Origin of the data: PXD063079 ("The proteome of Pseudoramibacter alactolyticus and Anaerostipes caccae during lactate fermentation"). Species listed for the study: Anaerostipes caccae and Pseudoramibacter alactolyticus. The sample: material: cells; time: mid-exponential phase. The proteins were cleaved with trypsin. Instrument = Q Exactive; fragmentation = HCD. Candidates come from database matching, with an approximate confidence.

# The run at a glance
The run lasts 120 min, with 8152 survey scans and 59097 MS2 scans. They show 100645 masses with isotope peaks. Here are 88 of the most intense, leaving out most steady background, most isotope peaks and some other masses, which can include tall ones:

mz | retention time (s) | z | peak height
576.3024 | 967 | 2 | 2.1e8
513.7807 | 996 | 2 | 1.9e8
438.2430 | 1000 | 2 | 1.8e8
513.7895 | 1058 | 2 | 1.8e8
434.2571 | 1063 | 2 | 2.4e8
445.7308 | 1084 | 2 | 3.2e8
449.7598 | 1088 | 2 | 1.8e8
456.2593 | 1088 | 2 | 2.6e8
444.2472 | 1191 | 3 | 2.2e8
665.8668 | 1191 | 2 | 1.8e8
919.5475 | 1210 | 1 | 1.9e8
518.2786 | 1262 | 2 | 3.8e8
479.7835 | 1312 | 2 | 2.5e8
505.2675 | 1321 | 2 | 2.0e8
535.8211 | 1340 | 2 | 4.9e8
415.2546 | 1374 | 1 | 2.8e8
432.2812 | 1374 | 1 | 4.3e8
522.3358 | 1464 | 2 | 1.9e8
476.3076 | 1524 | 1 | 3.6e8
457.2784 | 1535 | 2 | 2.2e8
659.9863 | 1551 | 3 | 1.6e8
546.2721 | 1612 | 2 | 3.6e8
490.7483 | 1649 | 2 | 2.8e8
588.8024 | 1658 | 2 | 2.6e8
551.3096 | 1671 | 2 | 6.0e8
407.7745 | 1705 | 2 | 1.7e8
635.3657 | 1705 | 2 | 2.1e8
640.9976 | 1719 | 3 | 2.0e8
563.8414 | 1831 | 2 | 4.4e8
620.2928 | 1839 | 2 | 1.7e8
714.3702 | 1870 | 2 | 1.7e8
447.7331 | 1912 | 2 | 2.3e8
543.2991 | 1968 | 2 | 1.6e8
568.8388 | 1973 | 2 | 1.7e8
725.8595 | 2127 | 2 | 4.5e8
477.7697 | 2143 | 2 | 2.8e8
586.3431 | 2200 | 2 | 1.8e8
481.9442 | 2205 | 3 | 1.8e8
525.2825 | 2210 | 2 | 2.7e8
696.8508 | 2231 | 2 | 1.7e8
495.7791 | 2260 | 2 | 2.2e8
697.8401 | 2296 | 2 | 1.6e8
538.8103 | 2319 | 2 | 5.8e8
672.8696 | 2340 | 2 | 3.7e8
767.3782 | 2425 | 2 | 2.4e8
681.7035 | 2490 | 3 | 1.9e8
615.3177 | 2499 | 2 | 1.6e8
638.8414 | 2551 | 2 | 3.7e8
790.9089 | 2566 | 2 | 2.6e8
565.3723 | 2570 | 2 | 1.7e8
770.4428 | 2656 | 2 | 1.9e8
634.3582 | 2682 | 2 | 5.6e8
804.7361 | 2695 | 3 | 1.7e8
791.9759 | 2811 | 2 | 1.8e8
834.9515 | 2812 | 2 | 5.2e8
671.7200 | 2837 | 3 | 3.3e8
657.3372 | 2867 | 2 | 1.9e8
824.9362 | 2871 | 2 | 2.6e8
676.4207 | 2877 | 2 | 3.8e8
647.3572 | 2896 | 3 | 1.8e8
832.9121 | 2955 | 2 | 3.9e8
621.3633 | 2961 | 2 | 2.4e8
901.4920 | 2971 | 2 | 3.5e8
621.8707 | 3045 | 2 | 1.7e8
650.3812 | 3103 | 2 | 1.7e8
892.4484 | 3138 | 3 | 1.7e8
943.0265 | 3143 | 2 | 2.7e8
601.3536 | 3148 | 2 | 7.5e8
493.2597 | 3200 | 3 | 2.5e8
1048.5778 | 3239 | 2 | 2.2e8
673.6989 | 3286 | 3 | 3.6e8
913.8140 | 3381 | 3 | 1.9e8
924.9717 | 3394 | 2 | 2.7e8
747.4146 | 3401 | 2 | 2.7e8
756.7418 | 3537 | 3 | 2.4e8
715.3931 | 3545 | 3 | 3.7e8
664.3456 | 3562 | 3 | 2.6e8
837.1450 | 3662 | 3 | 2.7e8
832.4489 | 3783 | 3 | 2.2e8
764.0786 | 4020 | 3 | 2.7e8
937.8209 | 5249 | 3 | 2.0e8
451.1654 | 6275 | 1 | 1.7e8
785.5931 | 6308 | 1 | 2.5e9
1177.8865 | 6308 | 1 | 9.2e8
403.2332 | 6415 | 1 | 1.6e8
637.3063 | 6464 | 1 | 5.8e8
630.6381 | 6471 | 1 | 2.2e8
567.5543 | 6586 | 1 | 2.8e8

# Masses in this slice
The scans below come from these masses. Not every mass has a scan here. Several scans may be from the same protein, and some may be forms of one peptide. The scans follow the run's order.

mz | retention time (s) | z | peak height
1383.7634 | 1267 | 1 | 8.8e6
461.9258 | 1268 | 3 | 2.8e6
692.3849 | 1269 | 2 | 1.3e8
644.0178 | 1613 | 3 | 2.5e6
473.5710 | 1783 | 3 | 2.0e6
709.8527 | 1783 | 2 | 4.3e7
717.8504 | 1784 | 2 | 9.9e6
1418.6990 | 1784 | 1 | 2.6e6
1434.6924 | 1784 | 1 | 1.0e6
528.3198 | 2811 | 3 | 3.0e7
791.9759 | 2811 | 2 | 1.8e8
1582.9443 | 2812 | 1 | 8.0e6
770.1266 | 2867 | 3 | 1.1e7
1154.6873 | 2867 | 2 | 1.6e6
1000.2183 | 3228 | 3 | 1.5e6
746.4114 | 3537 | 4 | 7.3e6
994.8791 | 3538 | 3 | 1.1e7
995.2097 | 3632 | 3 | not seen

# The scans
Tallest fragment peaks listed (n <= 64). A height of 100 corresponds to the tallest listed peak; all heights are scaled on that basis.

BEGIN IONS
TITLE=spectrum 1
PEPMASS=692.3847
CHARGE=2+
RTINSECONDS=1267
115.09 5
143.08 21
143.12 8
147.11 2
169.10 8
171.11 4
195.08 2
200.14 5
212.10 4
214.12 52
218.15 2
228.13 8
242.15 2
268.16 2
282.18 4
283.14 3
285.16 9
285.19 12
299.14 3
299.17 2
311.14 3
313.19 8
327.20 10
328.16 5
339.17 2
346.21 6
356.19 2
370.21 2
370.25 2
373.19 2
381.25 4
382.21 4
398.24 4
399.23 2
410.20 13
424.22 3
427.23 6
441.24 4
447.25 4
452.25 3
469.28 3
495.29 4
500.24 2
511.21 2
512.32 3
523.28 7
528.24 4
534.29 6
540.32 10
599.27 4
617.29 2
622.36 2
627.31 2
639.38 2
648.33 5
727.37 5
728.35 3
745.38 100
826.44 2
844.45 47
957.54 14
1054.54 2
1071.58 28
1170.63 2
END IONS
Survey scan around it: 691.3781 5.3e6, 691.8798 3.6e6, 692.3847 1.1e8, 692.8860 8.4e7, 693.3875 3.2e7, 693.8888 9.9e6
Peak labels:
- y1 +K, 147.11
- y2 +A, 218.15
- y4 +GA, 346.21
- y5 +T, 447.25
- y6 +S, 534.29
- y7 +N, 648.33
- y8 +P, 745.38
- y8++, 373.19
- y9 +V, 844.45
- y10 +I, 957.54
- y11 +N, 1071.58
- b2 +AA, 143.08
- b3 +A, 214.12
- b4 +V, 313.19
- b5 +N, 427.23
- b6 +I, 540.32
- b7 +V, 639.38
- y2-H2O, 200.14
- y8-H2O, 727.37
- y9-H2O, 826.44
- b5-NH3, 410.20
- b6-NH3, 523.28
- b7-NH3, 622.36
- a2, 115.09
- a4, 285.19
- a5, 399.23
- a6, 512.32
- int. AV-CO, 143.12
- int. AV, 171.11
- int. PN, 212.10
- int. NI, 228.13
- int. AAV, 242.15
- int. AVN, 285.16
- int. PNS, 299.14
- int. VNI, 327.20
- int. AAVN, 356.19
- int. AVNI, 398.24
- int. PNSTGA, 528.24
Suggested sequence: AAAVNIVPNSTGAAK (prob. 99%)
Protein: Glyceraldehyde-3-phosphate dehydrogenase (gap, B0MGD3, Anaerostipes caccae)

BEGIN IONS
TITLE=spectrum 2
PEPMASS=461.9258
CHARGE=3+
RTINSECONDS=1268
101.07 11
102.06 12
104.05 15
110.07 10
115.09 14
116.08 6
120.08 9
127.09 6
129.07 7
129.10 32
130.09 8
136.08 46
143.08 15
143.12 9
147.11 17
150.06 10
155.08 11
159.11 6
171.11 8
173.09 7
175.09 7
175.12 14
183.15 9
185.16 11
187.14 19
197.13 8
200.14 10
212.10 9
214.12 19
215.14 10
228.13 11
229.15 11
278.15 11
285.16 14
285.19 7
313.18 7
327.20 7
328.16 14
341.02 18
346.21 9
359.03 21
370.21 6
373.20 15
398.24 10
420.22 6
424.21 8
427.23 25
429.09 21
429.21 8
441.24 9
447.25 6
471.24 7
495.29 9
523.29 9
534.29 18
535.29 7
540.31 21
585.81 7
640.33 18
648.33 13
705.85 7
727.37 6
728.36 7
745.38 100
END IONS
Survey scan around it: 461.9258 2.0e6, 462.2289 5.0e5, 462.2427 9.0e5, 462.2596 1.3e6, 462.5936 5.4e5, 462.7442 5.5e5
Same neutral mass as scan 1, in a different charge state and at about the same time. Recurring here: scan 1's b6, y1, y4, y5, y6, y7, y8 and y8++.
Peak labels:
- y1 +K, 147.11
- y4 +GAA, 346.21
- y5 +T, 447.25
- y6 +S, 534.29
- y7 +N, 648.33
- y8 +P, 745.38
- y8++, 373.20
- b2 +AA, 143.08
- b3 +A, 214.12
- b4 +V, 313.18
- b5 +N, 427.23
- b6 +I, 540.31
- y1-H2O, 129.10
- y1-NH3, 130.09
- y2-H2O, 200.14
- y8-H2O, 727.37
- y8-NH3, 728.36
- b6-NH3, 523.29
- a2, 115.09
- int. AVN, 285.16
- int. VNI, 327.20
- int. AVNI, 398.24
Suggested sequence: AAAVNIVPNSTGAAK (prob. 99%)
Protein: Glyceraldehyde-3-phosphate dehydrogenase (gap, B0MGD3, Anaerostipes caccae)

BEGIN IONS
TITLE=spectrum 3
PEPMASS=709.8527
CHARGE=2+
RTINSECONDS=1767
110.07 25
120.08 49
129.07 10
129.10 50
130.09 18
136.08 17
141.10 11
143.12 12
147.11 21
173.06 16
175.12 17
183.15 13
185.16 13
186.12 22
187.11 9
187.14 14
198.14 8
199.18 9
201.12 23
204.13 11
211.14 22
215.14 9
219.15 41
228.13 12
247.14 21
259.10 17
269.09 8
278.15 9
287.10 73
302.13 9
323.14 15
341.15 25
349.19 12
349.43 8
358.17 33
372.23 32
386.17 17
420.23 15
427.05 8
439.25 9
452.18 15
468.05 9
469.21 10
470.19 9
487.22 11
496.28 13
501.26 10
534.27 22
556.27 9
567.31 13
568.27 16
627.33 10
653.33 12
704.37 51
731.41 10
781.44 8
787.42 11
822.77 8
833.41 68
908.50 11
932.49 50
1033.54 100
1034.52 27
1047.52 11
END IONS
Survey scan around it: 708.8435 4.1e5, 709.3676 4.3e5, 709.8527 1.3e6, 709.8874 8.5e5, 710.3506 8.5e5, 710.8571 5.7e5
Peak labels:
- y1 +K, 147.11
- y2 +M, 278.15
- y3 +A, 349.19
- y4 +A, 420.23
- y5 +N, 534.27
- y7 +GI, 704.37
- y8 +E, 833.41
- y9 +V, 932.49
- y10 +T, 1033.54
- b2 +GD, 173.06
- b3 +N, 287.10
- b4 +V, 386.17
- b5 +T, 487.22
- y1-H2O, 129.10
- y1-NH3, 130.09
- b3-H2O, 269.09
- b5-H2O, 469.21
- b5-NH3, 470.19
- b6-H2O, 568.27
- a3, 259.10
- a4, 358.17
- int. VT, 201.12
- int. IN, 228.13
Suggested sequence: GDNVTVEGINAAMK (prob. 99%)
Protein: Glyceraldehyde-3-phosphate dehydrogenase (gap, B0MGD3, Anaerostipes caccae)

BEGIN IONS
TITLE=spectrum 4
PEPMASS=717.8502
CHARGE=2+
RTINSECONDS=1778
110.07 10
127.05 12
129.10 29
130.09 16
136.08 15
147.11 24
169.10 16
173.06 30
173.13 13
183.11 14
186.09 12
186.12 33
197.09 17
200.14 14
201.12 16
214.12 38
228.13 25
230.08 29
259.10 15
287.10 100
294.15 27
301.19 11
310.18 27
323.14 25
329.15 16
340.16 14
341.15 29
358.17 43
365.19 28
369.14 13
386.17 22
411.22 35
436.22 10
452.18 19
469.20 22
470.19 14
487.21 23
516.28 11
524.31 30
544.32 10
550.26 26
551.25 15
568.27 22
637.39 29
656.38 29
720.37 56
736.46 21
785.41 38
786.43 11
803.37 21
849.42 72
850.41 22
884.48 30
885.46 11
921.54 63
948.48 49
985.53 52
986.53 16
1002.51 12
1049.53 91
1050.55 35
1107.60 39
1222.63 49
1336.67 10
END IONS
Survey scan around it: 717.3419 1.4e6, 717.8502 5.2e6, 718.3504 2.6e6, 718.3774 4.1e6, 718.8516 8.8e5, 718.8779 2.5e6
Against scan 3, the neutral mass is about 15.99 Da heavier. Shared peaks include that scan's b2, b3, b4, b5 and y1. Moved by the same mass: that scan's y2 to 294.15, y3 to 365.19, y4 to 436.22, y5 to 550.26, y7 to 720.37.
Peak labels:
- y1 +K, 147.11
- y2 +M[+15.9949], 294.15
- y3 +A, 365.19
- y4 +A, 436.22
- y5 +N, 550.26
- y7 +GI, 720.37
- y8 +E, 849.42
- y9 +V, 948.48
- y10 +T, 1049.53
- b2 +GD, 173.06
- b3 +N, 287.10
- b4 +V, 386.17
- b5 +T, 487.21
- y1-H2O, 129.10
- y1-NH3, 130.09
- y3-CH4SO, 301.19
- y8-CH4SO, 785.41
- y9-CH4SO, 884.48
- y10-CH4SO, 985.53
- b4-NH3, 369.14
- b5-H2O, 469.20
- b5-NH3, 470.19
- b6-H2O, 568.27
- a3, 259.10
- a4, 358.17
- int. DNV, 329.15
Suggested sequence: GDNVTVEGINAAM[+15.9949]K (prob. 99%)
Protein: Glyceraldehyde-3-phosphate dehydrogenase (gap, B0MGD3, Anaerostipes caccae)

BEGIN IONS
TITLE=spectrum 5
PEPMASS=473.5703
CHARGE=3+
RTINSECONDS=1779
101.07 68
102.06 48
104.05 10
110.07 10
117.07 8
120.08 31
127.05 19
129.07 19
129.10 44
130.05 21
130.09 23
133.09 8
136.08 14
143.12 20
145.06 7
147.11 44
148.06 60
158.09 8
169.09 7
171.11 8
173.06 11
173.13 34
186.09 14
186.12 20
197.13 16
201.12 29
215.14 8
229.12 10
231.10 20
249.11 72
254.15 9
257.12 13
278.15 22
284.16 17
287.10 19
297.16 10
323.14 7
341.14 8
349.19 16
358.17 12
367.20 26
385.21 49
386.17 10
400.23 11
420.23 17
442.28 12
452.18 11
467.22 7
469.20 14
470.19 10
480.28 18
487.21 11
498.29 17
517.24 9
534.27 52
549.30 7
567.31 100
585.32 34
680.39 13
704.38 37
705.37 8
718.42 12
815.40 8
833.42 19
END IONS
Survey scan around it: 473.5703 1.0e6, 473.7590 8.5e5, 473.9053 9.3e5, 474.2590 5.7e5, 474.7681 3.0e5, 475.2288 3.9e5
Same neutral mass as scan 3, in a different charge state and at about the same time. Recurring here: scan 3's b5, y1, y2, y3, y4, y5, y7 and y8.
Peak labels:
- y1 +K, 147.11
- y2 +M, 278.15
- y3 +A, 349.19
- y4 +A, 420.23
- y5 +N, 534.27
- y7 +GI, 704.38
- y8 +E, 833.42
- b2 +GD, 173.06
- b3 +N, 287.10
- b4 +V, 386.17
- b5 +T, 487.21
- y1-H2O, 129.10
- y1-NH3, 130.09
- y5-NH3, 517.24
- y8-H2O, 815.40
- b5-H2O, 469.20
- b5-NH3, 470.19
- a2, 145.06
- a4, 358.17
- int. NAA, 257.12
- imm. E, 102.06
- imm. M, 104.05
Suggested sequence: GDNVTVEGINAAMK (prob. 99%)
Protein: Glyceraldehyde-3-phosphate dehydrogenase (gap, B0MGD3, Anaerostipes caccae)

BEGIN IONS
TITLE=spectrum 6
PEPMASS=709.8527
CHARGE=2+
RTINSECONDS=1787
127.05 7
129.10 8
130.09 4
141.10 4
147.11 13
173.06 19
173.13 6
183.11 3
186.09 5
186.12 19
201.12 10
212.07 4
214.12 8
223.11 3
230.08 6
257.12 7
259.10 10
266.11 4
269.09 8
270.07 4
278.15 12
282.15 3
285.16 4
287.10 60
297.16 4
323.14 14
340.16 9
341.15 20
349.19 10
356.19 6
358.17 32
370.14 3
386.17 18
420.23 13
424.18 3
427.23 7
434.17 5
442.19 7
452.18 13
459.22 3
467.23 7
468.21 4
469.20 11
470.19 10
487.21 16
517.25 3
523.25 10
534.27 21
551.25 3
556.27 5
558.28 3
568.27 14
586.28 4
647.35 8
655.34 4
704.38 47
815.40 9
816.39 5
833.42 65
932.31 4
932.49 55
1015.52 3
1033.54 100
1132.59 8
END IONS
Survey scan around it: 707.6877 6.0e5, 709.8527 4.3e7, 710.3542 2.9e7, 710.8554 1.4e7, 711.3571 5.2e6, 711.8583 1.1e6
Same precursor as scan 3 and at about the same time. The peaks in common include scan 3's y2, y3, y4, y5, y7, y8, y9 and y10.
Peak labels:
- y1 +K, 147.11
- y2 +M, 278.15
- y3 +A, 349.19
- y4 +A, 420.23
- y5 +N, 534.27
- y6 +I, 647.35
- y7 +G, 704.38
- y8 +E, 833.42
- y9 +V, 932.49
- y10 +T, 1033.54
- y11 +V, 1132.59
- b2 +GD, 173.06
- b3 +N, 287.10
- b4 +V, 386.17
- b5 +T, 487.21
- b6 +V, 586.28
- y1-H2O, 129.10
- y1-NH3, 130.09
- y5-NH3, 517.25
- y8-H2O, 815.40
- y8-NH3, 816.39
- y10-H2O, 1015.52
- b3-H2O, 269.09
- b3-NH3, 270.07
- b5-H2O, 469.20
- b5-NH3, 470.19
- b6-H2O, 568.27
- a3, 259.10
- a4, 358.17
- a5, 459.22
- int. VT-CO, 173.13
- int. VT-H2O, 183.11
- int. NA, 186.09
- int. NV-CO, 186.12
- int. VT, 201.12
- int. NV, 214.12
- int. DN, 230.08
- int. NAA, 257.12
- int. GIN, 285.16
- int. GINA, 356.19
Suggested sequence: GDNVTVEGINAAMK (prob. 99%)
Protein: Glyceraldehyde-3-phosphate dehydrogenase (gap, B0MGD3, Anaerostipes caccae)

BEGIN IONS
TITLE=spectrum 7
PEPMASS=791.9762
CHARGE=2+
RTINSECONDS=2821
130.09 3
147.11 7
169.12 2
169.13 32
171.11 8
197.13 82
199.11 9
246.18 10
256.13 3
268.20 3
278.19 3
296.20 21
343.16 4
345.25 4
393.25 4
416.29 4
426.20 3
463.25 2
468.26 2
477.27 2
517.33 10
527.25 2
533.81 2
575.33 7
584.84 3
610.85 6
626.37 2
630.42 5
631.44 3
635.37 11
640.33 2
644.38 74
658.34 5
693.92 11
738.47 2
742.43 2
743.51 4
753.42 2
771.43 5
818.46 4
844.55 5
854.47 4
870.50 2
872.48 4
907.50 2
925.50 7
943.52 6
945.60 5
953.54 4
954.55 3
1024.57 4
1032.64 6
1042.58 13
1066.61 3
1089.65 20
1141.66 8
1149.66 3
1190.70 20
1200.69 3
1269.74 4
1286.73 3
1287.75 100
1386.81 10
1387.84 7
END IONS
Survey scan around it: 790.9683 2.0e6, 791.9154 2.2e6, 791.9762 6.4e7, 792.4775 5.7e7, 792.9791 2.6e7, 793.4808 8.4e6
Peak labels:
- y1 +K, 147.11
- y2 +V, 246.18
- y3 +V, 345.25
- y4 +A, 416.29
- y5 +T, 517.33
- y6 +L, 630.42
- y7 +L, 743.51
- y8 +T, 844.55
- y9 +T, 945.60
- y10 +S, 1032.64
- y11 +G, 1089.65
- y12 +T, 1190.70
- y13 +P, 1287.75
- y13++, 644.38
- y14 +V, 1386.81
- y14++, 693.92
- y15++ +P, 742.43
- b2 +VP, 197.13
- b3 +V, 296.20
- b4 +P, 393.25
- b10, 953.54
- b11 +L, 1066.61
- y1-NH3, 130.09
- y13-H2O, 1269.74
- y13-H2O++, 635.37
- b3-H2O, 278.19
- b12-H2O, 1149.66
- a2, 169.13
- a3, 268.20
- int. AV, 171.11
- int. PT, 199.11
- int. PTG, 256.13
- int. PTGS, 343.16
Suggested sequence: VPVPTGSTTLLTAVVK (prob. 99%)
Protein: Glyceraldehyde-3-phosphate dehydrogenase (gap, B0MGD3, Anaerostipes caccae)

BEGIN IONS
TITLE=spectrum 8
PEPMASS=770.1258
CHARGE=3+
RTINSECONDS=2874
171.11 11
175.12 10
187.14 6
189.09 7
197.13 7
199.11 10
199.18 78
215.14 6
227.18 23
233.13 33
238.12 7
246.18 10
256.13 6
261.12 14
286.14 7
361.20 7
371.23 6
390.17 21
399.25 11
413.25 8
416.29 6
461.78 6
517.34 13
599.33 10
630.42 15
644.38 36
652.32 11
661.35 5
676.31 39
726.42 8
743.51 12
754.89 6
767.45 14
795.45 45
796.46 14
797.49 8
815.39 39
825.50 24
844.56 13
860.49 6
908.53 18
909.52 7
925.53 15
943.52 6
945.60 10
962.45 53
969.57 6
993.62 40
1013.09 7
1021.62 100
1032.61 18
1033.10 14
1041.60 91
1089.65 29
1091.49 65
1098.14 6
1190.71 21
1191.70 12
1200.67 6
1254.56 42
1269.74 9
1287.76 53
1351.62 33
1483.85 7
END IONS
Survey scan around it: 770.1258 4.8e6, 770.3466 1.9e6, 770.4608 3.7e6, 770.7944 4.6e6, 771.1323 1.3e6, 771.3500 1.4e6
Compared with scan 7, the neutral mass is about 725.42 Da heavier. Shared peaks include that scan's y6, y7, y8, y9, y11, y12, y13 and y13++. Shifted by that mass: scan 7's b3 to 1021.62 (b10 here).
Peak labels:
- y2 +VK, 246.18
- y4 +AV, 416.29
- y5 +T, 517.34
- y6 +L, 630.42
- y7 +L, 743.51
- y8 +T, 844.56
- y9 +T, 945.60
- y11 +GS, 1089.65
- y12 +T, 1190.71
- y13 +P, 1287.76
- y13++, 644.38
- y15 +PV, 1483.85
- y19++, 969.57
- y20++ +S, 1013.09
- y21++ +G, 1041.60
- y22++ +I, 1098.14
- b2 +LI, 227.18
- b4 +GS, 371.23
- b7 +AQR, 726.42
- b8 +V, 825.50
- b8++, 413.25
- b9++ +P, 461.78
- b10 +V, 1021.62
- y4-NH3, 399.25
- y13-H2O, 1269.74
- y18-NH3++, 925.53
- y21-NH3++, 1033.10
- a2, 199.18
- a10, 993.62
- int. IG, 171.11
- int. TL-CO, 187.14
- int. ST, 189.09
- int. VP, 197.13
- int. PT, 199.11
- int. TL, 215.14
- int. PTG-H2O, 238.12
- int. PTG, 256.13
Suggested sequence: LIGSAQRVPVPTGSTTLLTAVVK (prob. 99%)
Protein: Glyceraldehyde-3-phosphate dehydrogenase (gap, B0MGD3, Anaerostipes caccae)

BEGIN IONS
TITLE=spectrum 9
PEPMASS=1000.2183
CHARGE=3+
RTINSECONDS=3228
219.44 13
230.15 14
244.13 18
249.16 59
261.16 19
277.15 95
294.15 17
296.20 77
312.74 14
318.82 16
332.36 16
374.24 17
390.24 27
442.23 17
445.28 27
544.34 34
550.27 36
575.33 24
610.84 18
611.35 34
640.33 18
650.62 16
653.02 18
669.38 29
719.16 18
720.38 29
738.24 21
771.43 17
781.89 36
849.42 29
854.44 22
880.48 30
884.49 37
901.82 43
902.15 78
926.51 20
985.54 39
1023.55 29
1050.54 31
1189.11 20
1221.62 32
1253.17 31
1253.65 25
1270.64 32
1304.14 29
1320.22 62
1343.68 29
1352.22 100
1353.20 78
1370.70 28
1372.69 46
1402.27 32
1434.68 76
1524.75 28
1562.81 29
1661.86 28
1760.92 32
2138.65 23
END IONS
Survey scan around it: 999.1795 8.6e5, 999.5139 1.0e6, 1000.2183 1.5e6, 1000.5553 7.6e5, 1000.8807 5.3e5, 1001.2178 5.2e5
Compared with scan 4, this peptide measures about 1563.95 Da heavier. The peaks in common include that scan's y2, y5, y7 and y8.
Peak labels:
- y2 +M[+15.9949]K, 294.15
- y5 +NAA, 550.27
- y7 +GI, 720.38
- y8 +E, 849.42
- y14, 1434.68
- y15 +K, 1562.81
- y15++, 781.89
- y16 +V, 1661.86
- y17 +V, 1760.92
- y20++ +LTA, 1023.55
- y25++, 1253.17
- y27++ +PT, 1352.22
- y27+++, 901.82
- b3 +VPV, 296.20
- y2-CH4SO, 230.15
- y9-CH4SO, 884.49
- y10-CH4SO, 985.54
- y14-CH4SO, 1370.70
- y27-CH4SO++, 1320.22
- y27-NH3++, 1343.68
- y27+++ M+1, 902.15
Suggested sequence: VPVPTGSTTLLTAVVKGDNVTVEGINAAM[+15.9949]K (prob. 90%)
Protein: Glyceraldehyde-3-phosphate dehydrogenase (gap, B0MGD3, Anaerostipes caccae)

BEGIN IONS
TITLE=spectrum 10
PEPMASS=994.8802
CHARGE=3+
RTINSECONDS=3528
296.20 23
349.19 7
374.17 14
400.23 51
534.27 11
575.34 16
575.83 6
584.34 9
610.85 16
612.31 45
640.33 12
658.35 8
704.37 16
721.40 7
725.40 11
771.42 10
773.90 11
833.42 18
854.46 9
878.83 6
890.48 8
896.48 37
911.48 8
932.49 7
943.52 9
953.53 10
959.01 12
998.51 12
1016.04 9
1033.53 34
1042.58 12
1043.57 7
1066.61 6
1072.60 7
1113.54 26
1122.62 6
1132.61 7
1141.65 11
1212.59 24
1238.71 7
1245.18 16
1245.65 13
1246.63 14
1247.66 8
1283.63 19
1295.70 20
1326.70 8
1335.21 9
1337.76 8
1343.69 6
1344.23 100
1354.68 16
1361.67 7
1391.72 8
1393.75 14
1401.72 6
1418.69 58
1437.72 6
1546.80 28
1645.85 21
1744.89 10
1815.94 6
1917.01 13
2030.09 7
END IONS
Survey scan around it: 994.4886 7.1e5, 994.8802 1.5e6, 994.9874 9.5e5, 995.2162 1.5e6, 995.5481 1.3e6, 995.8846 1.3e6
Against scan 9, this peptide measures about 16.01 Da lighter. Shared peaks include that scan's b3. Shifted by that mass, divided by the ion's charge: scan 9's y7 to 704.37, y8 to 833.42, y14 to 1418.69, y15 to 1546.80, y15++ to 773.90.
Peak labels:
- y3 +AMK, 349.19
- y5 +NA, 534.27
- y7 +GI, 704.37
- y8 +E, 833.42
- y9 +V, 932.49
- y10 +T, 1033.53
- y11 +V, 1132.61
- y12 +N, 1246.63
- y13 +D, 1361.67
- y14 +G, 1418.69
- y15 +K, 1546.80
- y15++, 773.90
- y16 +V, 1645.85
- y18 +AV, 1815.94
- y19 +T, 1917.01
- y19++, 959.01
- y20 +L, 2030.09
- y22++ +TL, 1122.62
- y25++ +GST, 1245.18
- y26++ +T, 1295.70
- y27++ +P, 1344.23
- y27+++, 896.48
- y28++ +V, 1393.75
- b3 +VPV, 296.20
- b10, 953.53
- b11 +L, 1066.61
- b13 +TA, 1238.71
- b14 +V, 1337.76
- y13-H2O, 1343.69
- y27-H2O++, 1335.21
- b8-H2O, 721.40
Suggested sequence: VPVPTGSTTLLTAVVKGDNVTVEGINAAMK (prob. 99%)
Protein: Glyceraldehyde-3-phosphate dehydrogenase (gap, B0MGD3, Anaerostipes caccae)

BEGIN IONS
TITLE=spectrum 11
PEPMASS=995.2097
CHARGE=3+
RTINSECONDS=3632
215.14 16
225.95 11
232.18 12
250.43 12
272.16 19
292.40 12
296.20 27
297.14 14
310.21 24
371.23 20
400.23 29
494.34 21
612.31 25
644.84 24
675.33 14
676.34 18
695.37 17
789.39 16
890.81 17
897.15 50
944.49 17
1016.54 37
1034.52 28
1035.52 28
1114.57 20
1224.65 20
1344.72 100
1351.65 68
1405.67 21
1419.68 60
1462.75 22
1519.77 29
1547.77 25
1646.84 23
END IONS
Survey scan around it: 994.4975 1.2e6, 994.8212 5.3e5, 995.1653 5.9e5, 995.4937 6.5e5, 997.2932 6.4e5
Peak labels:
- y10, 1034.52
- y14, 1419.68
- y15 +K, 1547.77
- y16 +V, 1646.84
- y27++, 1344.72
- b3 +VPV, 296.20
- int. TAV, 272.16
- int. TAVV, 371.23
- y10 M+1, 1035.52
Suggested sequence: VPVPTGSTTLLTAVVKGDNVTVEGIN[+0.9840]AAMK (prob. 45%) or something else (prob. 55%)
Protein: Glyceraldehyde-3-phosphate dehydrogenase (gap, B0MGD3, Anaerostipes caccae), if the peptide is right

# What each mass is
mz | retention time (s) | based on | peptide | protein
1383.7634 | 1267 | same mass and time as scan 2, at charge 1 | AAAVNIVPNSTGAAK | gap
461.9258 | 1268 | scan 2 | AAAVNIVPNSTGAAK | gap
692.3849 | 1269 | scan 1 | AAAVNIVPNSTGAAK | gap
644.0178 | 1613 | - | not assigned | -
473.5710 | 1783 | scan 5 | GDNVTVEGINAAMK | gap
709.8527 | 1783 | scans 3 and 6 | GDNVTVEGINAAMK | gap
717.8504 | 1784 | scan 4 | GDNVTVEGINAAM[+15.9949]K | gap
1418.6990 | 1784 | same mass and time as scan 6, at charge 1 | GDNVTVEGINAAMK | gap
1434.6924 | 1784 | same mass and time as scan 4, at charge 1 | GDNVTVEGINAAM[+15.9949]K | gap
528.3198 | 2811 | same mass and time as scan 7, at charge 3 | VPVPTGSTTLLTAVVK | gap
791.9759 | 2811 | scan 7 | VPVPTGSTTLLTAVVK | gap
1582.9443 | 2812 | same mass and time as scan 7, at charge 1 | VPVPTGSTTLLTAVVK | gap
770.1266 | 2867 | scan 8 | LIGSAQRVPVPTGSTTLLTAVVK | gap
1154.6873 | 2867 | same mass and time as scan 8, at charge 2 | LIGSAQRVPVPTGSTTLLTAVVK | gap
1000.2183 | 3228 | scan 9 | VPVPTGSTTLLTAVVKGDNVTVEGINAAM[+15.9949]K | gap
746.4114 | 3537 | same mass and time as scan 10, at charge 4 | VPVPTGSTTLLTAVVKGDNVTVEGINAAMK | gap
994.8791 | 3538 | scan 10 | VPVPTGSTTLLTAVVKGDNVTVEGINAAMK | gap
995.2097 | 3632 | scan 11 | VPVPTGSTTLLTAVVKGDNVTVEGIN[+0.9840]AAMK (only a guess) | gap, if the peptide is right

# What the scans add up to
- Scans 1, 2, 3, 4, 5, 6, 7, 8, 9 and 10: 5 peptides of Glyceraldehyde-3-phosphate dehydrogenase (gap, B0MGD3, Anaerostipes caccae). These scans cover residues 219-233 and 246-282 of its 354 residues. Scan 11 may belong here too.